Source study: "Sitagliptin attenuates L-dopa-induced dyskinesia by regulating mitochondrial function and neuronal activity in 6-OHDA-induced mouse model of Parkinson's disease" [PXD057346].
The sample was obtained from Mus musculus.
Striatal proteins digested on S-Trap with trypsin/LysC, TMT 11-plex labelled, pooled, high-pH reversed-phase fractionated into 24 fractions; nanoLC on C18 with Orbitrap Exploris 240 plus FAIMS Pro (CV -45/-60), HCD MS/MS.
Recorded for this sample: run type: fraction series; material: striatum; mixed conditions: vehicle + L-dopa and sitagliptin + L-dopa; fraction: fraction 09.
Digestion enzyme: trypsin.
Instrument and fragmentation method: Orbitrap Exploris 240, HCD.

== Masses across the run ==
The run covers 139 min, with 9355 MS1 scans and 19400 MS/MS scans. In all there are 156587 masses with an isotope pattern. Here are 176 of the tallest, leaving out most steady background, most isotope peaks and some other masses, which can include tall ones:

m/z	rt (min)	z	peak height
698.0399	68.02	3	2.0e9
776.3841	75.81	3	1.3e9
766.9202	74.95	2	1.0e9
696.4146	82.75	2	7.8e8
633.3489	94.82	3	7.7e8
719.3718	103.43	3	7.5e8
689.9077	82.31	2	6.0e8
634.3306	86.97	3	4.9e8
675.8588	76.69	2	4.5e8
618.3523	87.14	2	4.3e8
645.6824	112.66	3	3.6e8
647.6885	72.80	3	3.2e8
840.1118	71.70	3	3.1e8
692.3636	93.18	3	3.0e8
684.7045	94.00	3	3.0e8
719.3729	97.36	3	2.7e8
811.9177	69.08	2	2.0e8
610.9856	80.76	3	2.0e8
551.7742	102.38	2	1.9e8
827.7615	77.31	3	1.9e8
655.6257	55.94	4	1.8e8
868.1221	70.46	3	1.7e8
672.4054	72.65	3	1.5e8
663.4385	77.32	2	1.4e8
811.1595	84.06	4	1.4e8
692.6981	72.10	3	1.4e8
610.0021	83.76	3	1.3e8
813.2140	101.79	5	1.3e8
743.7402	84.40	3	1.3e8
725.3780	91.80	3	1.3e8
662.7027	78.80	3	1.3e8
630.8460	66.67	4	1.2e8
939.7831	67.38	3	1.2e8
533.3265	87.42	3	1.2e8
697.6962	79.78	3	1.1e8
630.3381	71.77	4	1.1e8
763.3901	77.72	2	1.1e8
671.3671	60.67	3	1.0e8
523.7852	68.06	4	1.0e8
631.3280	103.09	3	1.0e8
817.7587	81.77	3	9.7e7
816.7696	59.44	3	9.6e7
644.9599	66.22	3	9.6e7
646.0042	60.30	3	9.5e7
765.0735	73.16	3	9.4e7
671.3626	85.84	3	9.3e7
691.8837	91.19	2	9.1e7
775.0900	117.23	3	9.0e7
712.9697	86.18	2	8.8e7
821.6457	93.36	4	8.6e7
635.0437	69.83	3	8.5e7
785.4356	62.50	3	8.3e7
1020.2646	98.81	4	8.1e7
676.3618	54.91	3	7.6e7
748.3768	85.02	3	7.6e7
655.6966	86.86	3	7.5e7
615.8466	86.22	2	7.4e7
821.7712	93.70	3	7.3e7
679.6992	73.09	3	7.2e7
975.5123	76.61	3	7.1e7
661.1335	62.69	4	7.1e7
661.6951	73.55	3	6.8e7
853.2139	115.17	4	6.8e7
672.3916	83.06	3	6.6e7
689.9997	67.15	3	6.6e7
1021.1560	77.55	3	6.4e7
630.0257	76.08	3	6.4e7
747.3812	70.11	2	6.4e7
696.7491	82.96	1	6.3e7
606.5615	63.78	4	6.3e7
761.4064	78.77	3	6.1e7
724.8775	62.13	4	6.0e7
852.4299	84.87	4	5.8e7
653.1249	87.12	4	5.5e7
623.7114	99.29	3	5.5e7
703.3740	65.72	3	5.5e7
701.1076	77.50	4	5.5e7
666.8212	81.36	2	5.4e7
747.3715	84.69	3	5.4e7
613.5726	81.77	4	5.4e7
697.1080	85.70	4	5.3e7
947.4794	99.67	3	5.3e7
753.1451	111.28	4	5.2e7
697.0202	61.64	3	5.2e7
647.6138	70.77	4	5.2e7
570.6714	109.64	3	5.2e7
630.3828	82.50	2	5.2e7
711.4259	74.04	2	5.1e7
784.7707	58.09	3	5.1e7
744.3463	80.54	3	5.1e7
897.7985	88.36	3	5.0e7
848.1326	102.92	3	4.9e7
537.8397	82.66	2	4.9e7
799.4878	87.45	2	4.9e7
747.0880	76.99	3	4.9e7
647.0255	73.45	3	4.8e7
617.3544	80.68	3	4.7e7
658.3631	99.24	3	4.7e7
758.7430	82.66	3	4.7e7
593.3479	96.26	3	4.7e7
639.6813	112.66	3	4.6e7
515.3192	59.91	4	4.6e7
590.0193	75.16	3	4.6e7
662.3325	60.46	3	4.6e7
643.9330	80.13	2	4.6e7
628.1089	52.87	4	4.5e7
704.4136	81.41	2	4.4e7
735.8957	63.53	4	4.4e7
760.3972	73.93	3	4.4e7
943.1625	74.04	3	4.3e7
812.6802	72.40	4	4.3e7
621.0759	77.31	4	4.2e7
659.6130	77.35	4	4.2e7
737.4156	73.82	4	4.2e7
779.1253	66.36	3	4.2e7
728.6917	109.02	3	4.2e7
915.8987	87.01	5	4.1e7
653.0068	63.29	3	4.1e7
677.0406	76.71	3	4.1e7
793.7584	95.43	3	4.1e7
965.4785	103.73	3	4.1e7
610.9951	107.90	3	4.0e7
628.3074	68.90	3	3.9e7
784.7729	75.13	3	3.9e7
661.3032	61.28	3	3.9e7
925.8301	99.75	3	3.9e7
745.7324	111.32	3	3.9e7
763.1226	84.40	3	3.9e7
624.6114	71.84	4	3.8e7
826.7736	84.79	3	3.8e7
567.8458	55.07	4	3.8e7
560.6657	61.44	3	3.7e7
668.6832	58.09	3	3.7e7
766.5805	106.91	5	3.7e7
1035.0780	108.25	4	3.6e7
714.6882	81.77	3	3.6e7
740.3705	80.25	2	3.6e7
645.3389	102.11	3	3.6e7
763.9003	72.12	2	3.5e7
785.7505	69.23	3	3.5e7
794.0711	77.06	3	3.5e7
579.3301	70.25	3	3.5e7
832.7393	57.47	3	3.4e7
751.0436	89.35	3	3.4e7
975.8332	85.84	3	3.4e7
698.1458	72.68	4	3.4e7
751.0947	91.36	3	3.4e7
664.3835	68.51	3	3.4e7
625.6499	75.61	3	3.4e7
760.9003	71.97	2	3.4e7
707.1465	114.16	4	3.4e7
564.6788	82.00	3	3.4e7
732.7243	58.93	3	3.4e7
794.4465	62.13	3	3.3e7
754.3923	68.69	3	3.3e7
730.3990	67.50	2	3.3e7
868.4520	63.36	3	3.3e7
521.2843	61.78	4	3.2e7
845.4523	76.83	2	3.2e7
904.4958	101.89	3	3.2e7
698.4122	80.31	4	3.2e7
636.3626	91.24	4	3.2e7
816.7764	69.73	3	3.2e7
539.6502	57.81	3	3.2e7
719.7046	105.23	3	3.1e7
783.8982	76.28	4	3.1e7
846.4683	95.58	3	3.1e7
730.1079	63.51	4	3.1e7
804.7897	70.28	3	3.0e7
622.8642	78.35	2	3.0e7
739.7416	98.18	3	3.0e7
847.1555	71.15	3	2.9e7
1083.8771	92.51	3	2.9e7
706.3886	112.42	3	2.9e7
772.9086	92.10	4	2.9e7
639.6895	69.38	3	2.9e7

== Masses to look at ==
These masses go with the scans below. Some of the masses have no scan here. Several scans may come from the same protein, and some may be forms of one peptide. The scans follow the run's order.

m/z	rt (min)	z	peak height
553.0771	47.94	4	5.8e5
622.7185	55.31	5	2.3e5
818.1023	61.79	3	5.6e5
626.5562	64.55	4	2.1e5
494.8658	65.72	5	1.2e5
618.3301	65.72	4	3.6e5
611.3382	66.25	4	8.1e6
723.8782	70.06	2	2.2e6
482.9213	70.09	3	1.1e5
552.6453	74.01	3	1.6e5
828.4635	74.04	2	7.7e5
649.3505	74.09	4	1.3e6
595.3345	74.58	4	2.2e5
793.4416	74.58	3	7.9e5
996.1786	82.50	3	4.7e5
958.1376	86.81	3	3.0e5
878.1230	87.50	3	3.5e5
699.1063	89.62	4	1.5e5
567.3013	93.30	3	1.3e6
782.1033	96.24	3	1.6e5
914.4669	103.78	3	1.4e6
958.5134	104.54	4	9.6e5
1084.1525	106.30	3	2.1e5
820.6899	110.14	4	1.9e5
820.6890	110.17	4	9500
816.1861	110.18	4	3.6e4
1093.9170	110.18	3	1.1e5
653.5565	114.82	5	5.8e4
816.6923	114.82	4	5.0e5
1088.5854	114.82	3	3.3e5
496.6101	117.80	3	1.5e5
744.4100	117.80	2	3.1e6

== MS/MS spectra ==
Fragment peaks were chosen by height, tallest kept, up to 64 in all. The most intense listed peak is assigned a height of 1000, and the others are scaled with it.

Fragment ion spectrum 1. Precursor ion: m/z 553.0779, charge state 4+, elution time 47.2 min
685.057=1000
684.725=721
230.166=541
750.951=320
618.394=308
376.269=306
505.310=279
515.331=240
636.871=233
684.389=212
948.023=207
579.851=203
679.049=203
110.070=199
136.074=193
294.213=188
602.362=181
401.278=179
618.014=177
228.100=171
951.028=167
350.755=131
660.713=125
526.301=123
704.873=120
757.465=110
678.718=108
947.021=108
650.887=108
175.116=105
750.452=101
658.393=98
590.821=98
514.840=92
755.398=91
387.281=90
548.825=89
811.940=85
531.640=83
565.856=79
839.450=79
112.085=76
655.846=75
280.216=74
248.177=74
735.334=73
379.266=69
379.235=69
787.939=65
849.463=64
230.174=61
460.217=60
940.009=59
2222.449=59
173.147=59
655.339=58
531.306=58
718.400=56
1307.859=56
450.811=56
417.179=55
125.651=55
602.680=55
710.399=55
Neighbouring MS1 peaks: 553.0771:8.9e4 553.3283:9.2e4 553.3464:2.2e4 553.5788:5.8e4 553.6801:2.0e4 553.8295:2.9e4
Rank 1: [TMT6plex]-K[TMT6plex]LTVEENYRLEK[TMT6plex]
ID confidence: 0.99
From: Melanoma inhibitory activity protein 2 (Mia2, Q91ZV0)
Assignments: 112.085 [imm(R-NH3)], 136.074 [imm(Y)], 230.166 [whole tag], 294.213 [b1++], 350.755 [b2++], 376.269 [y1+], 379.235 [y4-NH3++], 401.278 [b3++], 450.811 [b4++], 505.310 [y2+], 515.331 [b5++], 526.301 [y6++], 531.306 [b9+++], 531.640 [b9+++ isotope], 579.851 [b6++], 590.821 [y7++], 618.394 [y3+], 636.871 [b7++], 655.339 [y8++], 655.846 [y8++ isotope], 704.873 [y9++], 718.400 [b8++], 755.398 [y10++], 757.465 [y4-NH3+], 787.939 [b9-NH3++], 811.940 [y11++]

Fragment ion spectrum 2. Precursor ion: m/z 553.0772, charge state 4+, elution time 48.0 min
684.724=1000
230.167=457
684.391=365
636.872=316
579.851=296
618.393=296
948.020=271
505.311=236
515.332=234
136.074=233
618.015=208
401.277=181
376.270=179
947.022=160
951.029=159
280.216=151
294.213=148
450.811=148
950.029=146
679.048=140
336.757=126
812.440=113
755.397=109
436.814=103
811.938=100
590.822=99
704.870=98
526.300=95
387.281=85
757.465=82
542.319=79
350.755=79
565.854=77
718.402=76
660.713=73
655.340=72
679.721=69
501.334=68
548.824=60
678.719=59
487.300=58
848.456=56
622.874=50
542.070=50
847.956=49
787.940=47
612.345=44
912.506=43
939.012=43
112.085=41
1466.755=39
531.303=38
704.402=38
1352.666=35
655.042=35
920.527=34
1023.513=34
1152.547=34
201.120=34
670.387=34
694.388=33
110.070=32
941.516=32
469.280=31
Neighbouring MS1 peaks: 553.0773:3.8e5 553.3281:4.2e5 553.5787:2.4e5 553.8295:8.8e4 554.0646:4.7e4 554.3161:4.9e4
The same precursor as scan 1. The peaks in common include scan 1's y2+, y3+, y6++, y7++, y8++, y9++, y10++ and y11++.
Rank 1: [TMT6plex]-K[TMT6plex]LTVEENYRLEK[TMT6plex]
ID confidence: 0.99
From: Melanoma inhibitory activity protein 2 (Mia2, Q91ZV0)
Assignments: 112.085 [imm(R-NH3)], 136.074 [imm(Y)], 201.120 [int TV], 230.167 [whole tag], 294.213 [b1++], 350.755 [b2++], 376.270 [y1+], 401.277 [b3++], 450.811 [b4++], 469.280 [y5++], 487.300 [y2-H2O+], 505.311 [y2+], 515.332 [b5++], 526.300 [y6++], 531.303 [b9+++], 548.824 [parent-NH3++++], 579.851 [b6++], 590.822 [y7++], 618.393 [y3+], 636.872 [b7++], 655.340 [y8++], 704.870 [y9++], 718.402 [b8++], 755.397 [y10++], 757.465 [y4-NH3+], 787.940 [b9-NH3++], 811.938 [y11++], 812.440 [y11++ isotope], 920.527 [y5-NH3+]

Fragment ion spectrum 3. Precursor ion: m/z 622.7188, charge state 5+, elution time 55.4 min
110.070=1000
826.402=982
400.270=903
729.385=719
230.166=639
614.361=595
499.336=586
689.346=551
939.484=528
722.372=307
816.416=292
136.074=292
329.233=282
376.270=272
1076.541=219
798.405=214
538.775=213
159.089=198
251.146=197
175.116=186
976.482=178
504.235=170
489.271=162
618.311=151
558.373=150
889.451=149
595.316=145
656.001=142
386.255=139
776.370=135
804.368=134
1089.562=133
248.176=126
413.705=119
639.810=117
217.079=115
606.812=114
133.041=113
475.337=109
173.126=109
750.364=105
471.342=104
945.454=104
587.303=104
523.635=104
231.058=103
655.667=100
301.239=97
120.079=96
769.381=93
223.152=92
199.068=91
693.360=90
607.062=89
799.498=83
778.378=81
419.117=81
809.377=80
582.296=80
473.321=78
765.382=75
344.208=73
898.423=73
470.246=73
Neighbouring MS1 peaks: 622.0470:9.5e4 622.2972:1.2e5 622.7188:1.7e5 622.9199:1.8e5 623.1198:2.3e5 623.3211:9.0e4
Rank 1: [TMT6plex]-VAVDDSESLK[TMT6plex]C[Carbamidomethyl]EELHLHAENLSR
ID confidence: 0.99
From: Ubiquitin carboxyl-terminal hydrolase 34 (Usp34, Q6ZQ93)
Assignments: 110.070 [imm(H)], 133.041 [imm(C(cam))], 175.116 [y1+], 199.068 [int SE-H2O], 217.079 [int SE], 223.152 [int LH-CO], 230.166 [whole tag], 231.058 [int DD], 251.146 [int LH], 301.239 [a1+], 329.233 [b1+], 400.270 [b2+], 413.705 [y7++], 419.117 [int C[Carbamidomethyl]EE], 470.246 [y8++], 471.342 [a3+], 489.271 [y4+], 499.336 [b3+], 538.775 [y9++], 558.373 [int SLK[TMT6plex]], 595.316 [y10++], 614.361 [b4+], 618.311 [y5+], 655.667 [y14+++], 656.001 [y14+++ isotope], 689.346 [y6+], 693.360 [y15+++], 722.372 [y16+++], 729.385 [b5+], 765.382 [y17+++], 776.370 [int K[TMT6plex]C[Carbamidomethyl]EE], 798.405 [b6-H2O+], 804.368 [y13++], 809.377 [y7-NH3+], 816.416 [b6+], 826.402 [y7+], 939.484 [y8+], 945.454 [b7+], 1076.541 [y9+]

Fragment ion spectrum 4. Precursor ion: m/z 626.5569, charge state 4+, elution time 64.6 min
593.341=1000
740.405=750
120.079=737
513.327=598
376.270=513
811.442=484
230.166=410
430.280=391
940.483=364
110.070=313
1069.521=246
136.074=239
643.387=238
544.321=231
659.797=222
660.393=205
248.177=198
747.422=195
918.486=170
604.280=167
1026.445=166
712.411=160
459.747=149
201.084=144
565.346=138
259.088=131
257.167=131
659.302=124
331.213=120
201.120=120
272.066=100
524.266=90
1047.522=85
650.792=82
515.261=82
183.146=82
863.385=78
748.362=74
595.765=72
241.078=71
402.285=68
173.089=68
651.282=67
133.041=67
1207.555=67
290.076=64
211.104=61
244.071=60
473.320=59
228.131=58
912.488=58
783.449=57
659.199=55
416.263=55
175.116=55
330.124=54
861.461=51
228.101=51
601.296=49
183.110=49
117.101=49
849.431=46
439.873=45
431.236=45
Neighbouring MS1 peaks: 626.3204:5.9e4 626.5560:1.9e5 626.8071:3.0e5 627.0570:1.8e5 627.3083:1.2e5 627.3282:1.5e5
Rank 1: [TMT6plex]-TVYFAEEVQC[Carbamidomethyl]EGNSFHK[TMT6plex]
ID confidence: 0.99
From: Cysteine and glycine-rich protein 1 (Csrp1, P97315)
Assignments: 110.070 [imm(H)], 120.079 [imm(F)], 133.041 [imm(C(cam))], 136.074 [imm(Y)], 173.089 [int AE-CO], 201.084 [int AE], 228.131 [int VQ], 230.166 [whole tag], 241.078 [int EE-H2O], 257.167 [y2++], 259.088 [int EE], 272.066 [int C[Carbamidomethyl]E-H2O], 290.076 [int C[Carbamidomethyl]E], 330.124 [int AEE], 331.213 [b1+], 376.270 [y1+], 402.285 [a2+], 430.280 [b2+], 431.236 [y5++], 459.747 [y6++], 513.327 [y2+], 515.261 [y7-H2O++], 524.266 [y7++], 565.346 [a3+], 593.341 [b3+], 595.765 [y8-NH3++], 604.280 [y8++], 659.302 [y9-H2O++], 659.797 [y9-NH3++], 660.393 [y3+], 712.411 [a4+], 740.405 [b4+], 747.422 [y4+], 783.449 [a5+], 811.442 [b5+], 861.461 [y5+], 912.488 [a6+], 918.486 [y6+], 940.483 [b6+], 1047.522 [y7+], 1069.521 [b7+], 1207.555 [y8+]

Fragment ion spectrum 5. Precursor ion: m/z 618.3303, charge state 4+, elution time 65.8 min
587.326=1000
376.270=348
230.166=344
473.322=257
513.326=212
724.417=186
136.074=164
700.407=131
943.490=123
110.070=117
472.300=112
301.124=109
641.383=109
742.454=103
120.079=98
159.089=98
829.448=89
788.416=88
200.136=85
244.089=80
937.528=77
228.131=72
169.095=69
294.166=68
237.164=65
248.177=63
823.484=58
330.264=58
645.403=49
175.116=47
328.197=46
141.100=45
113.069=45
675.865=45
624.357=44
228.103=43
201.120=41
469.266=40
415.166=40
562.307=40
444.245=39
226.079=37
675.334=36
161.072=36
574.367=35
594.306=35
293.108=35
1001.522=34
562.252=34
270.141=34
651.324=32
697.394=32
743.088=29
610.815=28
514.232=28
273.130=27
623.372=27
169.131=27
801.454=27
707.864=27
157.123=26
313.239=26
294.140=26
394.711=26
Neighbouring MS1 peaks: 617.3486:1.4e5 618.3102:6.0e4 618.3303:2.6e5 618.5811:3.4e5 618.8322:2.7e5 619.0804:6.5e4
Rank 1: K[TMT6plex]NDIENILNWNVM[Oxidation]QHK[TMT6plex]
ID confidence: 0.95
From: Cytoplasmic aconitate hydratase (Aco1, P28271)
Assignments: 110.070 [imm(H)], 159.089 [imm(W)], 200.136 [int NI-CO], 226.079 [int EN-H2O], 228.131 [int NI], 230.166 [whole tag], 244.089 [int EN], 273.130 [int NW-CO], 294.166 [b3++], 301.124 [int NW], 330.264 [a1+], 376.270 [y1+], 394.711 [y4++], 415.166 [int NWN], 444.245 [y5++], 472.300 [b2+], 513.326 [y2+], 514.232 [int NWNV], 562.307 [y7-CH4SO++], 587.326 [b3+], 594.306 [y7++], 623.372 [y3-H2O+], 624.357 [y3-NH3+], 641.383 [y3+], 651.324 [y8++], 675.865 [y9-CH4SO++], 700.407 [b4+], 707.864 [y9++], 724.417 [y4-CH4SO+], 788.416 [y4+], 801.454 [a5+], 823.484 [y5-CH4SO+], 829.448 [b5+], 937.528 [y6-CH4SO+], 943.490 [b6+], 1001.522 [y6+]

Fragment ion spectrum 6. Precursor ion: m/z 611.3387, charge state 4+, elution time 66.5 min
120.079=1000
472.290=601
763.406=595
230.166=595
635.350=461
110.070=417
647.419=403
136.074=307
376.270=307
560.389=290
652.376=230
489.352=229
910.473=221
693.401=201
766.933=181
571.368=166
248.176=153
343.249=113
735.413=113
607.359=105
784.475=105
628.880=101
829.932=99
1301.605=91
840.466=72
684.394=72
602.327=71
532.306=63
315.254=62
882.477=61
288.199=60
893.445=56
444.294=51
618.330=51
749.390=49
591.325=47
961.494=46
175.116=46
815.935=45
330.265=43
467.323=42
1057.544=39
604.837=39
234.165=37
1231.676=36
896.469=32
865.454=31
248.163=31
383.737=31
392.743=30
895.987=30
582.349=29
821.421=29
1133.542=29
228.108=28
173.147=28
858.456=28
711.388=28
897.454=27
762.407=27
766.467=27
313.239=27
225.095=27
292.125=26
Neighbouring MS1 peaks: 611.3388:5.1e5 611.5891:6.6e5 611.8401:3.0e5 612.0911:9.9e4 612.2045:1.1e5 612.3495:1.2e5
Rank 1: [TMT6plex]-IEYQFFEDK[TMT6plex]HSAIK[TMT6plex]
ID confidence: 0.99
From: UDP-glucose:glycoprotein glucosyltransferase 1 (Uggt1, Q6P5E4)
Assignments: 110.070 [imm(H)], 120.079 [imm(F)], 136.074 [imm(Y)], 225.095 [int HS], 230.166 [whole tag], 292.125 [int YQ], 315.254 [a1+], 343.249 [b1+], 376.270 [y1+], 383.737 [y5-H2O++], 392.743 [y5++], 444.294 [a2+], 472.290 [b2+], 489.352 [y2+], 560.389 [y3+], 571.368 [y6++], 582.349 [int K[TMT6plex]HS], 602.327 [int EDK[TMT6plex]], 607.359 [a3+], 628.880 [y7++], 635.350 [b3+], 647.419 [y4+], 684.394 [y8-H2O++], 693.401 [y8++], 735.413 [a4+], 749.390 [int FEDK[TMT6plex]], 763.406 [b4+], 766.467 [y5-H2O+], 766.933 [y9++], 784.475 [y5+], 821.421 [b9-NH3++], 829.932 [b9++], 840.466 [y10++], 882.477 [a5+], 893.445 [b5-NH3+], 895.987 [y11-NH3++], 910.473 [b5+], 1057.544 [b6+], 1301.605 [b8+]

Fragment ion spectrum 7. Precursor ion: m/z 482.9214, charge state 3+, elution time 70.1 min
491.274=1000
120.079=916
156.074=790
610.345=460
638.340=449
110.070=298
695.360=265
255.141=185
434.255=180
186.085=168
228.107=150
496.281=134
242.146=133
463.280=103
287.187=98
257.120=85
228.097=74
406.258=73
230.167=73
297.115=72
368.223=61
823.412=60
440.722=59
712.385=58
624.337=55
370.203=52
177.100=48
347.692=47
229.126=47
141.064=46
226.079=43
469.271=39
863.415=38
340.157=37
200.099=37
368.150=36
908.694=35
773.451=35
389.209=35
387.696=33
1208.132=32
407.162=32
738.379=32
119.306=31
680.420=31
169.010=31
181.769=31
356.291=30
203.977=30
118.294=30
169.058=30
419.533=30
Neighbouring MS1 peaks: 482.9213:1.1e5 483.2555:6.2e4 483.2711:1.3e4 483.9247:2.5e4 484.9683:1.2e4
Rank 1: [TMT6plex]-GFGFGQGAGALVH
ID confidence: 0.99
From: Cysteine and glycine-rich protein 1 (Csrp1, P97315)
Assignments: 110.070 [imm(H)], 120.079 [imm(F)], 156.074 [y1+], 186.085 [int GQ], 200.099 [int AGA], 230.167 [whole tag], 242.146 [int GAL], 255.141 [y2+], 257.120 [int QGA], 287.187 [b1+], 368.223 [y3+], 406.258 [a2+], 434.255 [b2+], 463.280 [a3+], 491.274 [b3+], 496.281 [y5+], 610.345 [a4+], 624.337 [y7+], 638.340 [b4+], 695.360 [b5+], 823.412 [b6+], 863.415 [b7-NH3+]

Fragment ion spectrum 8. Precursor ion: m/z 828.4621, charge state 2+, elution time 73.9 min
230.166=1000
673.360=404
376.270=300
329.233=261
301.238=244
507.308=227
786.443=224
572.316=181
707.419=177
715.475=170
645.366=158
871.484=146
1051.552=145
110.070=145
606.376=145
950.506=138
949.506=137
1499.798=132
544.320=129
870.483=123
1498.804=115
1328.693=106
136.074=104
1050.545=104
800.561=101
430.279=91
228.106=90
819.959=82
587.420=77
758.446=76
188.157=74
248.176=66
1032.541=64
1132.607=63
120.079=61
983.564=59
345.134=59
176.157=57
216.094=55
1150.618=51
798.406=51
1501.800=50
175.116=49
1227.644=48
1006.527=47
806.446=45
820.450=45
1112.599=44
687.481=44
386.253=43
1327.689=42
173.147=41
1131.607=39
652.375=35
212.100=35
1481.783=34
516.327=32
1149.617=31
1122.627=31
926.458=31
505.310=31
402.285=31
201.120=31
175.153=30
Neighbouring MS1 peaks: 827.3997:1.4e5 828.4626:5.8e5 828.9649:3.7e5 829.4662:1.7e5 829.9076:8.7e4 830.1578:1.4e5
Rank 1: [TMT6plex]-VTNELYTVMK[TMT6plex]
ID confidence: 0.99
From: SLIT-ROBO Rho GTPase-activating protein 3 (Srgap3, Q812A2)
Assignments: 136.074 [imm(Y)], 201.120 [int TV], 216.094 [int TN], 230.166 [whole tag], 301.238 [a1+], 329.233 [b1+], 345.134 [int TNE], 376.270 [y1+], 402.285 [a2+], 430.279 [b2+], 507.308 [y2+], 516.327 [a3+], 544.320 [b3+], 606.376 [y3+], 645.366 [a4+], 673.360 [b4+], 707.419 [y4+], 758.446 [a5+], 786.443 [b5+], 870.483 [y5+], 949.506 [b6+], 950.506 [b6+ isotope], 983.564 [y6+], 1032.541 [b7-H2O+], 1050.545 [b7+], 1112.599 [y7+], 1131.607 [b8-H2O+], 1149.617 [b8+], 1327.689 [y9+]

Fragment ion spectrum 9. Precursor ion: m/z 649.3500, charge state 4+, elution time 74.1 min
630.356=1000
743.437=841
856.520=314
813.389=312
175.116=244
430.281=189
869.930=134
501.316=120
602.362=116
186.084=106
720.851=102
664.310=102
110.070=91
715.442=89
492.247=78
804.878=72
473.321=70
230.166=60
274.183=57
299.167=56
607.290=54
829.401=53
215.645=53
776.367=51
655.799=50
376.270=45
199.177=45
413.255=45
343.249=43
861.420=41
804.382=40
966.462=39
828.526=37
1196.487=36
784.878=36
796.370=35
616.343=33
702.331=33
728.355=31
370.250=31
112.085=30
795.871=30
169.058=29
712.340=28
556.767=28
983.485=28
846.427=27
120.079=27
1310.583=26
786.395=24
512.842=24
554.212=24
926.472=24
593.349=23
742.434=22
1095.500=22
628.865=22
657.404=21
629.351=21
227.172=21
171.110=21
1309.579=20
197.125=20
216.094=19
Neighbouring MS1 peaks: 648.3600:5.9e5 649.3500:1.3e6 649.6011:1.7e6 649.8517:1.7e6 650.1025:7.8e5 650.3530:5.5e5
Rank 1: [TMT6plex]-LSAELLLGQLNTEHTEADVRR
ID confidence: 0.99
From: TGF-beta-activated kinase 1 and MAP3K7-binding protein 1 (Tab1, Q8CF89)
Assignments: 110.070 [imm(H)], 112.085 [imm(R-NH3)], 171.110 [int LG], 175.116 [y1+], 186.084 [int GQ], 199.177 [int LL-CO], 215.645 [y3++], 216.094 [int NT], 227.172 [int LL], 230.166 [whole tag], 299.167 [int LGQ], 343.249 [b1+], 413.255 [y3-NH3+], 430.281 [b2+], 473.321 [a3+], 492.247 [y8++], 501.316 [b3+], 556.767 [y9++], 602.362 [a4+], 607.290 [y10++], 616.343 [y5+], 630.356 [b4+], 655.799 [y11-NH3++], 664.310 [y11++], 712.340 [y12-NH3++], 715.442 [a5+], 720.851 [y12++], 728.355 [y6-NH3+], 743.437 [b5+], 776.367 [y13-NH3++], 784.878 [y13++], 804.382 [y14-H2O++], 804.878 [y14-NH3++], 813.389 [y14++], 828.526 [a6+], 829.401 [y7-NH3+], 846.427 [y7+], 856.520 [b6+], 861.420 [y15-NH3++], 869.930 [y15++], 926.472 [y16++], 966.462 [y8-NH3+], 983.485 [y8+], 1095.500 [y9-NH3+], 1310.583 [y11-NH3+]

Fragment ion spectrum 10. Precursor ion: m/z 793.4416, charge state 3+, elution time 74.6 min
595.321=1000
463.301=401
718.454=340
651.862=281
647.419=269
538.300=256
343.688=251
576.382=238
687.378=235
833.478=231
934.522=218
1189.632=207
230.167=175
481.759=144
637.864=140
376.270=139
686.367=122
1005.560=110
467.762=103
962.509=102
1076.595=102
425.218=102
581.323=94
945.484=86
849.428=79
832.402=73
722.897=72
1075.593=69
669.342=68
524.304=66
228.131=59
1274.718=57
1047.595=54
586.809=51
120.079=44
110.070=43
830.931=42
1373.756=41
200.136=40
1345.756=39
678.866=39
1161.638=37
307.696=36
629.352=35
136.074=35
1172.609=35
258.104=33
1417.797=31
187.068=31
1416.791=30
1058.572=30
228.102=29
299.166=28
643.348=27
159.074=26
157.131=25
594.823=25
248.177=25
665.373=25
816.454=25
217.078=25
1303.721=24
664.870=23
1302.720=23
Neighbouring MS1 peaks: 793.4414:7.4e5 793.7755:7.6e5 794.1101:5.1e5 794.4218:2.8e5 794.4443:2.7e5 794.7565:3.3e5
Rank 1: [TMT6plex]-ARNDYLLNLAATN[Deamidated]AAISK[TMT6plex]
ID confidence: 0.99
From: SLIT-ROBO Rho GTPase-activating protein 3 (Srgap3, Q812A2)
Assignments: 136.074 [imm(Y)], 159.074 [int N[Deamidated]A-CO], 187.068 [int N[Deamidated]A], 200.136 [int LN-CO], 217.078 [int TN[Deamidated]], 228.131 [int LN], 230.167 [whole tag], 258.104 [int N[Deamidated]AA], 299.166 [int NLA], 343.688 [b4++], 376.270 [y1+], 425.218 [b5++], 463.301 [y2+], 467.762 [y7++], 481.759 [b6++], 538.300 [b7++], 576.382 [y3+], 586.809 [b8-NH3++], 595.321 [b8++], 643.348 [b9-NH3++], 647.419 [y4+], 651.862 [b9++], 669.342 [b4-NH3+], 678.866 [b10-NH3++], 686.367 [b4+], 687.378 [b10++], 718.454 [y5+], 722.897 [b11++], 816.454 [y6-NH3+], 830.931 [b13++], 832.402 [b5-NH3+], 833.478 [y6+], 849.428 [b5+], 934.522 [y7+], 945.484 [b6-NH3+], 962.509 [b6+], 1005.560 [y8+], 1047.595 [a7+], 1058.572 [b7-NH3+], 1075.593 [b7+], 1076.595 [y9+], 1161.638 [a8+], 1172.609 [b8-NH3+], 1189.632 [b8+], 1274.718 [a9+], 1302.720 [b9+], 1303.721 [y11+], 1345.756 [a10+], 1373.756 [b10+], 1416.791 [y12+], 1417.797 [y12+ isotope]

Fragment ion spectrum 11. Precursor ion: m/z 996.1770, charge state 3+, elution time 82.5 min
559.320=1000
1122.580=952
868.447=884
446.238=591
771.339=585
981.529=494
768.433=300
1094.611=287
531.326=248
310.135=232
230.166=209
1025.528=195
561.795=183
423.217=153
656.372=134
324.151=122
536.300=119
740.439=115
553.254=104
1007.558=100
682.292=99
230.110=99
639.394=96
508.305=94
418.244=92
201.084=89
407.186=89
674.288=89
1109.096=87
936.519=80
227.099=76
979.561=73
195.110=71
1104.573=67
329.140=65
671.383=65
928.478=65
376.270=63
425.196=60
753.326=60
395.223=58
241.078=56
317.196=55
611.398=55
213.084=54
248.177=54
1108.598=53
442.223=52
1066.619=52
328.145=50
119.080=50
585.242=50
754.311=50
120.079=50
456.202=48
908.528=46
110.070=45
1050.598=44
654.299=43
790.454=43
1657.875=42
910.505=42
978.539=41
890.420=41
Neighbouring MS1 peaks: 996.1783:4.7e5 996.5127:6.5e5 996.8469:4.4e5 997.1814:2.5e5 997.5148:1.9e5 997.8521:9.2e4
Rank 1: [TMT6plex]-SELPPDLIPPSK[TMT6plex]EPAADPPETQEA
ID confidence: 0.90
From: Melanoma inhibitory activity protein 2 (Mia2, Q91ZV0)
Assignments: 195.110 [int PP], 201.084 [y2-H2O+], 213.084 [int PD], 227.099 [int EP], 230.110 [int TQ], 230.166 [whole tag], 310.135 [int PPD], 317.196 [b1+], 324.151 [int PPE], 328.145 [int PET], 329.140 [y3-H2O+], 395.223 [int IPPS], 418.244 [a2+], 423.217 [int LPPD], 425.196 [int PPET], 446.238 [b2+], 456.202 [int PETQ], 531.326 [a3+], 536.300 [int PPDLI], 553.254 [int PPETQ], 559.320 [b3+], 585.242 [int PETQE], 639.394 [int PPSK[TMT6plex]], 656.372 [b4+], 671.383 [int PSK[TMT6plex]E], 674.288 [y6+], 682.292 [int PPETQE], 753.326 [y7-H2O+], 754.311 [y7-NH3+], 768.433 [int PPSK[TMT6plex]E], 771.339 [y7+], 868.447 [b6+], 981.529 [b7+], 1066.619 [a8+], 1094.611 [b8+], 1108.598 [b17++], 1109.096 [b17++ isotope]

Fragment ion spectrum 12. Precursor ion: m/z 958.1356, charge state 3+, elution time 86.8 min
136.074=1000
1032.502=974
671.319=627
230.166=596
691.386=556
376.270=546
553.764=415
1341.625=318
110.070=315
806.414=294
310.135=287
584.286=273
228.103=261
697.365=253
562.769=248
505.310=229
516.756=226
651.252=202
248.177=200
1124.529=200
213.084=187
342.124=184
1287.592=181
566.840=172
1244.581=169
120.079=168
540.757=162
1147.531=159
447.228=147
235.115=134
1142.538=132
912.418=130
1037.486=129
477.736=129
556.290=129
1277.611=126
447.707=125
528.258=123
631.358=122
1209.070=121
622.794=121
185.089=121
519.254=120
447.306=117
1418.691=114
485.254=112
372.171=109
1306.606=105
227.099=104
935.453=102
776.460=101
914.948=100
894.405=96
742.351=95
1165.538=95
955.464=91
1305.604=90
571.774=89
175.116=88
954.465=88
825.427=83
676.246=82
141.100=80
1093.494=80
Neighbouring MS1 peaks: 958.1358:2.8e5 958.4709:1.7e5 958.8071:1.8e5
Rank 1: [Acetyl]-AVPHHLQETSYLLPPDPEDWEK[TMT6plex]
ID confidence: 0.99
From: GDP-D-glucose phosphorylase 1 (Gdpgp1, Q3TLS3)
Assignments: 110.070 [imm(H)], 136.074 [imm(Y)], 185.089 [int PD-CO], 213.084 [int PD], 227.099 [int PE], 230.166 [whole tag], 235.115 [int PH], 310.135 [int PPD], 342.124 [int DPE], 372.171 [int PHH], 376.270 [y1+], 447.228 [b4+], 477.736 [b8++], 485.254 [int PHHL], 505.310 [y2+], 516.756 [y6++], 519.254 [b9-H2O++], 528.258 [b9++], 556.290 [a5+], 562.769 [b10-H2O++], 571.774 [b10++], 584.286 [b5+], 622.794 [y8++], 651.252 [int PPDPED], 671.319 [y9++], 691.386 [y3+], 697.365 [b6+], 742.351 [int PHHLQE], 806.414 [y4+], 825.427 [b7+], 935.453 [y5+], 954.465 [b8+], 955.464 [b8+ isotope], 1032.502 [y6+], 1124.529 [b10-H2O+], 1142.538 [b10+], 1147.531 [y7+], 1244.581 [y8+], 1277.611 [a11+], 1287.592 [b11-H2O+], 1305.604 [b11+], 1306.606 [b11+ isotope], 1341.625 [y9+], 1418.691 [b12+]

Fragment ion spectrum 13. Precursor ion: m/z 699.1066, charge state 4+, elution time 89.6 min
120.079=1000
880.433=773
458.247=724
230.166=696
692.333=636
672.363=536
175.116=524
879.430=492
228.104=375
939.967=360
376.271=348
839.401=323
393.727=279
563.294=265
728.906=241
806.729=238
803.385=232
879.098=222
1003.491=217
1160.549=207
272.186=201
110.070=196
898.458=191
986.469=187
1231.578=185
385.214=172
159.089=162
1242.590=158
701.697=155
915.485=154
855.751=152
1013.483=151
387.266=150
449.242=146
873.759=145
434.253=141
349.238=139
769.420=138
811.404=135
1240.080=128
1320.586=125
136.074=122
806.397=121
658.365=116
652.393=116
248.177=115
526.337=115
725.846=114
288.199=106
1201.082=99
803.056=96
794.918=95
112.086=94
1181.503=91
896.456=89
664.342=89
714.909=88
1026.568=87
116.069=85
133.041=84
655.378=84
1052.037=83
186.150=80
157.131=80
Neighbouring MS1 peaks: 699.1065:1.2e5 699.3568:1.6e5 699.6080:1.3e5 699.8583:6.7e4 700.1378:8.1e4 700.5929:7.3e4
Rank 1: [TMT6plex]-FGEEFFK[TMT6plex]IC[Carbamidomethyl]FDENERVLR
ID confidence: 0.99
From: Guanylate cyclase soluble subunit alpha-2 (Gucy1a2, F8VQK3)
Assignments: 112.086 [imm(R-NH3)], 120.079 [imm(F)], 133.041 [imm(C(cam))], 175.116 [y1+], 230.166 [whole tag], 272.186 [y4++], 288.199 [y2+], 349.238 [a1+], 385.214 [y6-NH3++], 387.266 [y3+], 393.727 [y6++], 434.253 [b2+], 449.242 [y7-H2O++], 458.247 [y7++], 526.337 [y4-NH3+], 563.294 [b3+], 652.393 [int FFK[TMT6plex]], 655.378 [y5-NH3+], 664.342 [a4+], 672.363 [b7++], 692.333 [b4+], 725.846 [y11++], 728.906 [b8++], 769.420 [y6-NH3+], 803.056 [b15+++], 803.385 [b15+++ isotope], 806.397 [y17+++], 806.729 [y17+++ isotope], 811.404 [a5+], 839.401 [b5+], 898.458 [y7-NH3+], 915.485 [y7+], 939.967 [b11++], 986.469 [b6+], 1013.483 [y8-NH3+], 1160.549 [y9-NH3+], 1320.586 [y10-NH3+]

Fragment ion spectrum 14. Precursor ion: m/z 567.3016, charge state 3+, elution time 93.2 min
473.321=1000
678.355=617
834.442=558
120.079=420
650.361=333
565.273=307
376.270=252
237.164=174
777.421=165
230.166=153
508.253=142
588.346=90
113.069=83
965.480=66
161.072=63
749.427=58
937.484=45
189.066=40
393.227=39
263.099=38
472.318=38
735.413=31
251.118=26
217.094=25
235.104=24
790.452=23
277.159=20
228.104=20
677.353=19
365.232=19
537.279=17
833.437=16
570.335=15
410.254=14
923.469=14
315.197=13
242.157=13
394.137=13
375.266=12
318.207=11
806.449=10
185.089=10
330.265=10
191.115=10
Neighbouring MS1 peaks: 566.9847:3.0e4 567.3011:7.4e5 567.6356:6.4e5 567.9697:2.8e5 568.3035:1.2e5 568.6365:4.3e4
Rank 1: [TMT6plex]-YDGLVGMFDPK[TMT6plex]
ID confidence: 0.99
From: Histidine--tRNA ligase, cytoplasmic (Hars1, Q61035)
Assignments: 120.079 [imm(F)], 161.072 [int GM-CO], 189.066 [int GM], 230.166 [whole tag], 235.104 [int FD-CO], 237.164 [y2++], 263.099 [int FD], 365.232 [a1+], 376.270 [y1+], 393.227 [b1+], 394.137 [int MFD], 473.321 [y2+], 508.253 [b2+], 537.279 [a3+], 565.273 [b3+], 570.335 [y3-H2O+], 588.346 [y3+], 650.361 [a4+], 678.355 [b4+], 735.413 [y4+], 749.427 [a5+], 777.421 [b5+], 806.449 [a6+], 834.442 [b6+], 923.469 [y6+], 937.484 [a7+], 965.480 [b7+]

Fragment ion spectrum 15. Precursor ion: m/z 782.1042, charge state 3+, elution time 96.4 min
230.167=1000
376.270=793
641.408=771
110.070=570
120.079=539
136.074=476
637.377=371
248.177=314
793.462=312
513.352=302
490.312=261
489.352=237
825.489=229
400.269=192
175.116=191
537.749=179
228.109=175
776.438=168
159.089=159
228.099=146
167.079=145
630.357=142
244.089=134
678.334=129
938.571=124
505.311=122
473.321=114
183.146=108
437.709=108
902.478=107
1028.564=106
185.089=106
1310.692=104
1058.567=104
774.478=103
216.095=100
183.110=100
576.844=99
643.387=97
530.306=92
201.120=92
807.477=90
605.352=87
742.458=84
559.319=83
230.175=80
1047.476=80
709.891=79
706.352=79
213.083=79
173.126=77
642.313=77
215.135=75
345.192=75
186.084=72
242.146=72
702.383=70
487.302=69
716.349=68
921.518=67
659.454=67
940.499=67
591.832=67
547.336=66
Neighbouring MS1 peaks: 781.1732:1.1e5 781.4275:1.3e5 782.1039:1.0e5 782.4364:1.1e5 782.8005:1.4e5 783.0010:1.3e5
Rank 1: [TMT6plex]-AVLQPSINEEIQGVFNK[TMT6plex]
ID confidence: 0.99
From: Deoxynucleotidyltransferase terminal-interacting protein 1 (Dnttip1, Q99LB0)
Assignments: 120.079 [imm(F)], 230.167 [whole tag], 376.270 [y1+], 400.269 [b2+], 490.312 [y2+], 513.352 [b3+], 637.377 [y3+], 641.408 [b4+], 793.462 [y5+], 807.477 [b6-H2O+], 825.489 [b6+], 921.518 [y6+], 938.571 [b7+], 1310.692 [b10+]

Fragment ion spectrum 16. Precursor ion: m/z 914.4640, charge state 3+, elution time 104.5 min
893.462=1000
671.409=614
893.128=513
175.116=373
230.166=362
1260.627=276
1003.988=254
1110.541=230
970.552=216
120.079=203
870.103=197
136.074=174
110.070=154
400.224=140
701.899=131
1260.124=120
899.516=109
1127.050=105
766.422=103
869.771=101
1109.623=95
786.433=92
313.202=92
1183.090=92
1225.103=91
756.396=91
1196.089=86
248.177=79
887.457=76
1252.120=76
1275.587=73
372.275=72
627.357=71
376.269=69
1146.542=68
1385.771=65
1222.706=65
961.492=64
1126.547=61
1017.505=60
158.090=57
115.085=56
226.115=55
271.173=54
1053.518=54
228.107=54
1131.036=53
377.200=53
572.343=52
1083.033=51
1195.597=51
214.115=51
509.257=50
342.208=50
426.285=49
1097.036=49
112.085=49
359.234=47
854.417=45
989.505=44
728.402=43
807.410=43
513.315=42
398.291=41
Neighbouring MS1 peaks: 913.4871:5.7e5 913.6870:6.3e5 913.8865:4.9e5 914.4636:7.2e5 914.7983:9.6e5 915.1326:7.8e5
Rank 1: [TMT6plex]-M[Oxidation]LSNENFEEYLRALDVNVALR
ID confidence: 0.99
From: Retinol-binding protein 1 (Rbp1, Q00915)
Assignments: 112.085 [imm(R-NH3)], 120.079 [imm(F)], 136.074 [imm(Y)], 158.090 [y1-NH3+], 175.116 [y1+], 230.166 [whole tag], 271.173 [y2-NH3+], 342.208 [y3-NH3+], 359.234 [y3+], 377.200 [b1+], 426.285 [b2-CH4SO+], 513.315 [b3-CH4SO+], 572.343 [y5+], 627.357 [b4-CH4SO+], 671.409 [y6+], 701.899 [y12++], 756.396 [b5-CH4SO+], 766.422 [y13++], 786.433 [y7+], 893.128 [parent-CH4SO+++], 893.462 [parent-CH4SO+++ isotope], 899.516 [y8+], 961.492 [y16++], 970.552 [y9+], 1017.505 [y17-NH3++], 1083.033 [y18++], 1109.623 [y10-NH3+], 1126.547 [y19++], 1127.050 [y19++ isotope], 1146.542 [b8-CH4SO+], 1183.090 [y20++], 1222.706 [y11-NH3+], 1275.587 [b9-CH4SO+], 1385.771 [y12-NH3+]

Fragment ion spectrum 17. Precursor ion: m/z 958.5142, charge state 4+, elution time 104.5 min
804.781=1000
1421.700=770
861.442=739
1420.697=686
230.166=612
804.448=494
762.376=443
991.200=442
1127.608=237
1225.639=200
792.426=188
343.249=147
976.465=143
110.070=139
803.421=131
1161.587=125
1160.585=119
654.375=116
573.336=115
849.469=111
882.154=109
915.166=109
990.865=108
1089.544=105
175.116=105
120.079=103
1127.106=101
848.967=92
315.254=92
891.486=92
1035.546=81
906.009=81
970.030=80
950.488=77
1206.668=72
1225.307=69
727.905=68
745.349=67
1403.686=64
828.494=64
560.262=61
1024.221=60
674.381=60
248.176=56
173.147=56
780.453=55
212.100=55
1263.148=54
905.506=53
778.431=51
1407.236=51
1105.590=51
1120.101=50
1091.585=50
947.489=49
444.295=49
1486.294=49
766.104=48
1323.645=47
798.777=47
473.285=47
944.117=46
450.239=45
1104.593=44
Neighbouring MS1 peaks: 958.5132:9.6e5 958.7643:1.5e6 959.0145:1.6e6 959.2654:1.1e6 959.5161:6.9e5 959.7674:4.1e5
Rank 1: [TMT6plex]-LTETEFK[TMT6plex]FELLEK[TMT6plex]DPYALDVPNTAFGR
ID confidence: 0.99
From: Melanoma inhibitory activity protein 2 (Mia2, Q91ZV0)
Assignments: 120.079 [imm(F)], 175.116 [y1+], 212.100 [int PN], 230.166 [whole tag], 315.254 [a1+], 343.249 [b1+], 444.295 [b2+], 450.239 [y4+], 473.285 [int K[TMT6plex]D], 560.262 [int PYALD], 573.336 [b3+], 654.375 [b7++], 674.381 [b4+], 727.905 [b8++], 745.349 [y7-NH3+], 762.376 [y7+], 766.104 [b13+++], 792.426 [b9++], 803.421 [b5+], 804.448 [b14+++], 804.781 [b14+++ isotope], 848.967 [b10++], 849.469 [b10++ isotope], 861.442 [y8+], 905.506 [b11++], 906.009 [b11++ isotope], 950.488 [b6+], 970.030 [b12++], 976.465 [y9+], 990.865 [b19+++], 1089.544 [y10+], 1160.585 [y11+], 1161.587 [y11+ isotope], 1323.645 [y12+], 1420.697 [y13+], 1421.700 [y13+ isotope]

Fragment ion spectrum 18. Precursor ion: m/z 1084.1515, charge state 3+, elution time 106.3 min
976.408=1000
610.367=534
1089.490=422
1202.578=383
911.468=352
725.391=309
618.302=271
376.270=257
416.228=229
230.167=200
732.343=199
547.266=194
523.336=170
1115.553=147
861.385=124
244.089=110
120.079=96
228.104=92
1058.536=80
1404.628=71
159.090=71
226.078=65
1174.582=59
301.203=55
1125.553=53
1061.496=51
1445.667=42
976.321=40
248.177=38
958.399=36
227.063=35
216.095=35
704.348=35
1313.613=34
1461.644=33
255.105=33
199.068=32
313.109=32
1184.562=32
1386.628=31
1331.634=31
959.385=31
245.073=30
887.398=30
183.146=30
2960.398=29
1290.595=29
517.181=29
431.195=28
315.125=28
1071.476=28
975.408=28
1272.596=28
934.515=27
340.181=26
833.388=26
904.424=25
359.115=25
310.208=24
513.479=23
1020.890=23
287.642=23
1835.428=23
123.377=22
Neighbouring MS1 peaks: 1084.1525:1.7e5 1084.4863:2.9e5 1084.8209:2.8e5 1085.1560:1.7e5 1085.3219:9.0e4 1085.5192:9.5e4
Rank 1: [TMT6plex]-ADMANEDLLSDGTNENESGFWDSFK[TMT6plex]
ID confidence: 0.99
From: UDP-glucose:glycoprotein glucosyltransferase 1 (Uggt1, Q6P5E4)
Assignments: 120.079 [imm(F)], 159.090 [imm(W)], 216.095 [int TN], 226.078 [int NE-H2O], 227.063 [int ED-H2O], 230.167 [whole tag], 244.089 [int NE], 245.073 [int ED], 301.203 [b1+], 315.125 [int ANE], 359.115 [int NED], 376.270 [y1+], 416.228 [b2+], 523.336 [y2+], 547.266 [b3+], 610.367 [y3+], 618.302 [b4+], 704.348 [a5+], 725.391 [y4+], 732.343 [b5+], 833.388 [a6+], 861.385 [b6+], 911.468 [y5+], 958.399 [b7-H2O+], 959.385 [b7-NH3+], 976.408 [b7+], 1058.536 [y6+], 1061.496 [a8+], 1071.476 [b8-H2O+], 1089.490 [b8+], 1115.553 [y7+], 1174.582 [a9+], 1184.562 [b9-H2O+], 1202.578 [b9+], 1313.613 [y9-H2O+], 1331.634 [y9+], 1386.628 [b11-H2O+], 1404.628 [b11+], 1445.667 [y10+], 1461.644 [b12+]

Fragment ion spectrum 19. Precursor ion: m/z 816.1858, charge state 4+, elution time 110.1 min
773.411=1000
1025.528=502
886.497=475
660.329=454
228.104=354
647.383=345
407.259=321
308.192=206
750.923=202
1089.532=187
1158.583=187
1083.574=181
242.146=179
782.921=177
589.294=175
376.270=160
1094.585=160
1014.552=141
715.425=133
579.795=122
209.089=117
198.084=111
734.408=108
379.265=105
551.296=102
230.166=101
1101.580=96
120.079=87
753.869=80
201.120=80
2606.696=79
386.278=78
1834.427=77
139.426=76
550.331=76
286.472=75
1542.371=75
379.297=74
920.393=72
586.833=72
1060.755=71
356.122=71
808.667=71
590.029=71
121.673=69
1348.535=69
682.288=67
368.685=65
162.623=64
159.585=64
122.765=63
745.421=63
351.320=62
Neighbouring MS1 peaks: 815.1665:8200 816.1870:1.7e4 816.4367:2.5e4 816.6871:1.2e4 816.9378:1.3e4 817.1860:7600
Rank 1: [TMT6plex]-ETEALLQSIGISPEPPLVPT[Dehydrated]PM[Oxidation]SPSSK[TMT6plex]
ID confidence: 0.30
Other possibilities: [TMT6plex]-ETEALLQSIGISPEPPLVPTPM[Oxidation]S[Dehydrated]PSSK[TMT6plex], probability 0.05; anything else, probability 0.65
The fragments leave the site open.
From: Cytoplasmic dynein 1 intermediate chain 1 (Dync1i1, O88485), if the peptide is right
Assignments (first sequence): 201.120 [int SI], 230.166 [whole tag], 242.146 [int LQ], 308.192 [int PPL], 376.270 [y1+], 407.259 [int PPLV], 550.331 [y3+], 579.795 [y9++], 589.294 [b3+], 647.383 [y4+], 660.329 [b4+], 734.408 [y5+], 745.421 [a5+], 750.923 [y13-CH4SO++], 773.411 [b5+], 782.921 [y13++], 886.497 [b6+], 1014.552 [b7+], 1083.574 [b8-H2O+], 1094.585 [y9-CH4SO+], 1101.580 [b8+], 1158.583 [y9+]

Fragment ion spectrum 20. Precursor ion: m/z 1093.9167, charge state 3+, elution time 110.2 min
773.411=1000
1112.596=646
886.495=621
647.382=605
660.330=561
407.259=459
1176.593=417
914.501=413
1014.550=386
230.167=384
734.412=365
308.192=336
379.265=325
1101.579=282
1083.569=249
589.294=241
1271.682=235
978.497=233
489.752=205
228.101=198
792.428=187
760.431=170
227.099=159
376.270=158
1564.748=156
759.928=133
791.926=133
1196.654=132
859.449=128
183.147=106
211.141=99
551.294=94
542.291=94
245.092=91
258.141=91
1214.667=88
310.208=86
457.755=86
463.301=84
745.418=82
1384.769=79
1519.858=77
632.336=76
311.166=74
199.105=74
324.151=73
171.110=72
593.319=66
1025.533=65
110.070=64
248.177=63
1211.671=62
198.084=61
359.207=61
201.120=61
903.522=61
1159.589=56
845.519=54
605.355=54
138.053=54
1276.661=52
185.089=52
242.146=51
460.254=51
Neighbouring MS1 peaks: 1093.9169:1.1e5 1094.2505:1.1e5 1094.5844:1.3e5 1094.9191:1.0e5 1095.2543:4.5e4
Rank 1: [TMT6plex]-ETEALLQSIGISPEPPLVPTPM[Oxidation]SPSSK[TMT6plex]
ID confidence: 0.99
From: Cytoplasmic dynein 1 intermediate chain 1 (Dync1i1, O88485)
Assignments: 171.110 [int IG], 183.147 [int PL-CO], 185.089 [int SP], 199.105 [int PT], 201.120 [int SI], 211.141 [int PL], 227.099 [int PE], 230.167 [whole tag], 242.146 [int LQ], 245.092 [int PM[Oxidation]], 258.141 [int SIG], 308.192 [int PPL], 310.208 [int PLV], 324.151 [int PEP], 359.207 [b1+], 376.270 [y1+], 407.259 [int PPLV], 457.755 [y7-CH4SO++], 460.254 [b2+], 463.301 [y2+], 489.752 [y7++], 589.294 [b3+], 605.355 [int PPLVPT], 632.336 [a4+], 647.382 [y4+], 660.330 [b4+], 734.412 [y5+], 745.418 [a5+], 759.928 [y13-CH4SO++], 760.431 [y13-CH4SO++ isotope], 773.411 [b5+], 791.926 [y13++], 792.428 [y13++ isotope], 886.495 [b6+], 914.501 [y7-CH4SO+], 978.497 [y7+], 1014.550 [b7+], 1083.569 [b8-H2O+], 1101.579 [b8+], 1112.596 [y9-CH4SO+], 1176.593 [y9+], 1196.654 [b9-H2O+], 1211.671 [y10-CH4SO+], 1214.667 [b9+], 1271.682 [b10+], 1384.769 [b11+]

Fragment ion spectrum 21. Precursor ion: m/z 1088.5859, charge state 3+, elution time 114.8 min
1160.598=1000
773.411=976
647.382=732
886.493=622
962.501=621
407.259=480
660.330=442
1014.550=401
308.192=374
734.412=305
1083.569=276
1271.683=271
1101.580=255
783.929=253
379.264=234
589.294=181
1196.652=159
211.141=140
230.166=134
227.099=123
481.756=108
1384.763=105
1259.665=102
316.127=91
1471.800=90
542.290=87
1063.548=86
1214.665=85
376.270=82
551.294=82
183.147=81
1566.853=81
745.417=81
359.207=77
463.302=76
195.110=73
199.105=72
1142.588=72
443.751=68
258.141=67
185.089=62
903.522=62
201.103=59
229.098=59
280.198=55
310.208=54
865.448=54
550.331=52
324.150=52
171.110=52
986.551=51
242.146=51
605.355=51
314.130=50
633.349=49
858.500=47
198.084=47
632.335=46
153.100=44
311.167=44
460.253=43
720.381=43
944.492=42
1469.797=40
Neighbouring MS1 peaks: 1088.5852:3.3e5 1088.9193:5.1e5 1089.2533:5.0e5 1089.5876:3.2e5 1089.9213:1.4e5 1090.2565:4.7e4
Relative to scan 20, the neutral mass is about 15.99 Da lighter. Shared peaks include scan 20's b8+, b9+, b10+, b11+, y1+, y2+, y4+ and y5+. Moved by the same mass, divided by the ion's charge: scan 20's y7+ to 962.501, y7++ to 481.756, y9+ to 1160.598, y13++ to 783.929.
Rank 1: [TMT6plex]-ETEALLQSIGISPEPPLVPTPMSPSSK[TMT6plex]
ID confidence: 0.99
From: Cytoplasmic dynein 1 intermediate chain 1 (Dync1i1, O88485)
Assignments: 171.110 [int IG], 183.147 [int PL-CO], 185.089 [int SP], 195.110 [int PP], 199.105 [int PT], 201.103 [int PM-CO], 211.141 [int PL], 227.099 [int PE], 229.098 [int PM], 230.166 [whole tag], 242.146 [int LQ], 258.141 [int SIG], 308.192 [int PPL], 310.208 [int PLV], 314.130 [int SPE], 316.127 [int PMS], 324.150 [int PEP], 359.207 [b1+], 376.270 [y1+], 407.259 [int PPLV], 460.253 [b2+], 463.302 [y2+], 481.756 [y7++], 550.331 [y3+], 589.294 [b3+], 605.355 [int PPLVPT], 632.335 [a4+], 633.349 [int PEPPLV], 647.382 [y4+], 660.330 [b4+], 734.412 [y5+], 745.417 [a5+], 773.411 [b5+], 783.929 [y13++], 858.500 [a6+], 865.448 [y6+], 886.493 [b6+], 944.492 [y7-H2O+], 962.501 [y7+], 986.551 [a7+], 1014.550 [b7+], 1063.548 [y8+], 1083.569 [b8-H2O+], 1101.580 [b8+], 1142.588 [y9-H2O+], 1160.598 [y9+], 1196.652 [b9-H2O+], 1214.665 [b9+], 1259.665 [y10+], 1271.683 [b10+], 1384.763 [b11+], 1469.797 [y12+], 1471.800 [b12+], 1566.853 [y13+]

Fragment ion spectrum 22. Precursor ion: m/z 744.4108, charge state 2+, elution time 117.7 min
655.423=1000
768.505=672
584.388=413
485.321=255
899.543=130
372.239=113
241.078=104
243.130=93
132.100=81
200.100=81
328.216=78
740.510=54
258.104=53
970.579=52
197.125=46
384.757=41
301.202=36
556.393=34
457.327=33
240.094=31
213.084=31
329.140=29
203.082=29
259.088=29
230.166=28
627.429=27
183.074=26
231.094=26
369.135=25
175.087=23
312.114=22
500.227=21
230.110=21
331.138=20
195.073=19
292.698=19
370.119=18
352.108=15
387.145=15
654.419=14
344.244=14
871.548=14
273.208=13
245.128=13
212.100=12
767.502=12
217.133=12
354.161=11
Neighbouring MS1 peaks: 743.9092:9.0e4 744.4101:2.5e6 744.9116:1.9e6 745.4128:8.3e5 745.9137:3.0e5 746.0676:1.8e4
Rank 1: [TMT6plex]-AALVALMAQEEL
ID confidence: 0.99
From: GDP-D-glucose phosphorylase 1 (Gdpgp1, Q3TLS3)
Assignments: 132.100 [y1+], 175.087 [int MA-CO], 200.100 [int AQ], 203.082 [int MA], 217.133 [int LM-CO], 230.110 [int QE-CO], 230.166 [whole tag], 231.094 [int EE-CO], 240.094 [int QE-H2O], 241.078 [int EE-H2O], 243.130 [y2-H2O+], 245.128 [int LM], 258.104 [int QE], 259.088 [int EE], 273.208 [a1+], 301.202 [b1+], 329.140 [int AQE], 331.138 [int MAQ], 344.244 [a2+], 369.135 [int QEE-H2O], 372.239 [b2+], 387.145 [int QEE], 457.327 [a3+], 485.321 [b3+], 500.227 [y4-H2O+], 556.393 [a4+], 584.388 [b4+], 627.429 [a5+], 655.423 [b5+], 740.510 [a6+], 768.505 [b6+], 871.548 [a7+], 899.543 [b7+], 970.579 [b8+]

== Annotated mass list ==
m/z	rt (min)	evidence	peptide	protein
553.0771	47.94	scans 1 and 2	[TMT6plex]-K[TMT6plex]LTVEENYRLEK[TMT6plex]	Mia2
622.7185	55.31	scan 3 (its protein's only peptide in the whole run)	[TMT6plex]-VAVDDSESLK[TMT6plex]C[Carbamidomethyl]EELHLHAENLSR	Usp34 (rests on one peptide)
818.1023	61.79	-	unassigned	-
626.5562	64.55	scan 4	[TMT6plex]-TVYFAEEVQC[Carbamidomethyl]EGNSFHK[TMT6plex]	Csrp1
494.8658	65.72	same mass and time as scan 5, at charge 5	K[TMT6plex]NDIENILNWNVM[Oxidation]QHK[TMT6plex]	Aco1
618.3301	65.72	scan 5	K[TMT6plex]NDIENILNWNVM[Oxidation]QHK[TMT6plex]	Aco1
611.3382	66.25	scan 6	[TMT6plex]-IEYQFFEDK[TMT6plex]HSAIK[TMT6plex]	Uggt1
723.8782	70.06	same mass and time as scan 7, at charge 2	[TMT6plex]-GFGFGQGAGALVH	Csrp1
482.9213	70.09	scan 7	[TMT6plex]-GFGFGQGAGALVH	Csrp1
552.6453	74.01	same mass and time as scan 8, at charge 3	[TMT6plex]-VTNELYTVMK[TMT6plex]	Srgap3
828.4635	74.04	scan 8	[TMT6plex]-VTNELYTVMK[TMT6plex]	Srgap3
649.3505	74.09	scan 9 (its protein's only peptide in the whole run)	[TMT6plex]-LSAELLLGQLNTEHTEADVRR	Tab1 (rests on one peptide)
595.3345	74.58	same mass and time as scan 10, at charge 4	[TMT6plex]-ARNDYLLNLAATN[Deamidated]AAISK[TMT6plex]	Srgap3
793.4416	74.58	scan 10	[TMT6plex]-ARNDYLLNLAATN[Deamidated]AAISK[TMT6plex]	Srgap3
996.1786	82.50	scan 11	[TMT6plex]-SELPPDLIPPSK[TMT6plex]EPAADPPETQEA	Mia2
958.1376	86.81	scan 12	[Acetyl]-AVPHHLQETSYLLPPDPEDWEK[TMT6plex]	Gdpgp1
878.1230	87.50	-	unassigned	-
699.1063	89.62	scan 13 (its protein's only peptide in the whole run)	[TMT6plex]-FGEEFFK[TMT6plex]IC[Carbamidomethyl]FDENERVLR	Gucy1a2 (rests on one peptide)
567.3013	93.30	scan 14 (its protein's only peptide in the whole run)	[TMT6plex]-YDGLVGMFDPK[TMT6plex]	Hars1 (rests on one peptide)
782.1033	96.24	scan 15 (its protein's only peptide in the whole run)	[TMT6plex]-AVLQPSINEEIQGVFNK[TMT6plex]	Dnttip1 (rests on one peptide)
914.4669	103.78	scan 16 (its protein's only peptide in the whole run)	[TMT6plex]-M[Oxidation]LSNENFEEYLRALDVNVALR	Rbp1 (rests on one peptide)
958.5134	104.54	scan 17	[TMT6plex]-LTETEFK[TMT6plex]FELLEK[TMT6plex]DPYALDVPNTAFGR	Mia2
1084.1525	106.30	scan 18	[TMT6plex]-ADMANEDLLSDGTNENESGFWDSFK[TMT6plex]	Uggt1
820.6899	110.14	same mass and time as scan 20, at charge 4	[TMT6plex]-ETEALLQSIGISPEPPLVPTPM[Oxidation]SPSSK[TMT6plex]	Dync1i1
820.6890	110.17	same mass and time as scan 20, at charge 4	[TMT6plex]-ETEALLQSIGISPEPPLVPTPM[Oxidation]SPSSK[TMT6plex]	Dync1i1
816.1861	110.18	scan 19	[TMT6plex]-ETEALLQSIGISPEPPLVPT[Dehydrated]PM[Oxidation]SPSSK[TMT6plex] (only a guess)	Dync1i1, if the peptide is right
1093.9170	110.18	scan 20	[TMT6plex]-ETEALLQSIGISPEPPLVPTPM[Oxidation]SPSSK[TMT6plex]	Dync1i1
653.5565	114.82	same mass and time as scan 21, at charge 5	[TMT6plex]-ETEALLQSIGISPEPPLVPTPMSPSSK[TMT6plex]	Dync1i1
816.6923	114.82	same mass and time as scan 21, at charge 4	[TMT6plex]-ETEALLQSIGISPEPPLVPTPMSPSSK[TMT6plex]	Dync1i1
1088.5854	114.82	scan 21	[TMT6plex]-ETEALLQSIGISPEPPLVPTPMSPSSK[TMT6plex]	Dync1i1
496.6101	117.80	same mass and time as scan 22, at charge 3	[TMT6plex]-AALVALMAQEEL	Gdpgp1
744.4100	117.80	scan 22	[TMT6plex]-AALVALMAQEEL	Gdpgp1

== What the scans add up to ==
- Scans 1, 2, 11 and 17: 3 peptides of Melanoma inhibitory activity protein 2 (Mia2, Q91ZV0). These scans cover residues 994-1005, 1083-1109 and 1373-1396 of its 1396 residues.
- Scans 4 and 7: 2 peptides of Cysteine and glycine-rich protein 1 (Csrp1, P97315). These scans cover residues 16-32 and 179-191 of its 193 residues.
- Scans 6 and 18: 2 peptides of UDP-glucose:glycoprotein glucosyltransferase 1 (Uggt1, Q6P5E4). These scans cover residues 964-977 and 1213-1237 of its 1551 residues.
- Scans 8 and 10: 2 peptides of SLIT-ROBO Rho GTPase-activating protein 3 (Srgap3, Q812A2). These scans cover residues 156-165 and 239-256 of its 1099 residues.
- Scans 12 and 22: 2 peptides of GDP-D-glucose phosphorylase 1 (Gdpgp1, Q3TLS3). These scans cover residues 2-23 and 375-386 of its 386 residues.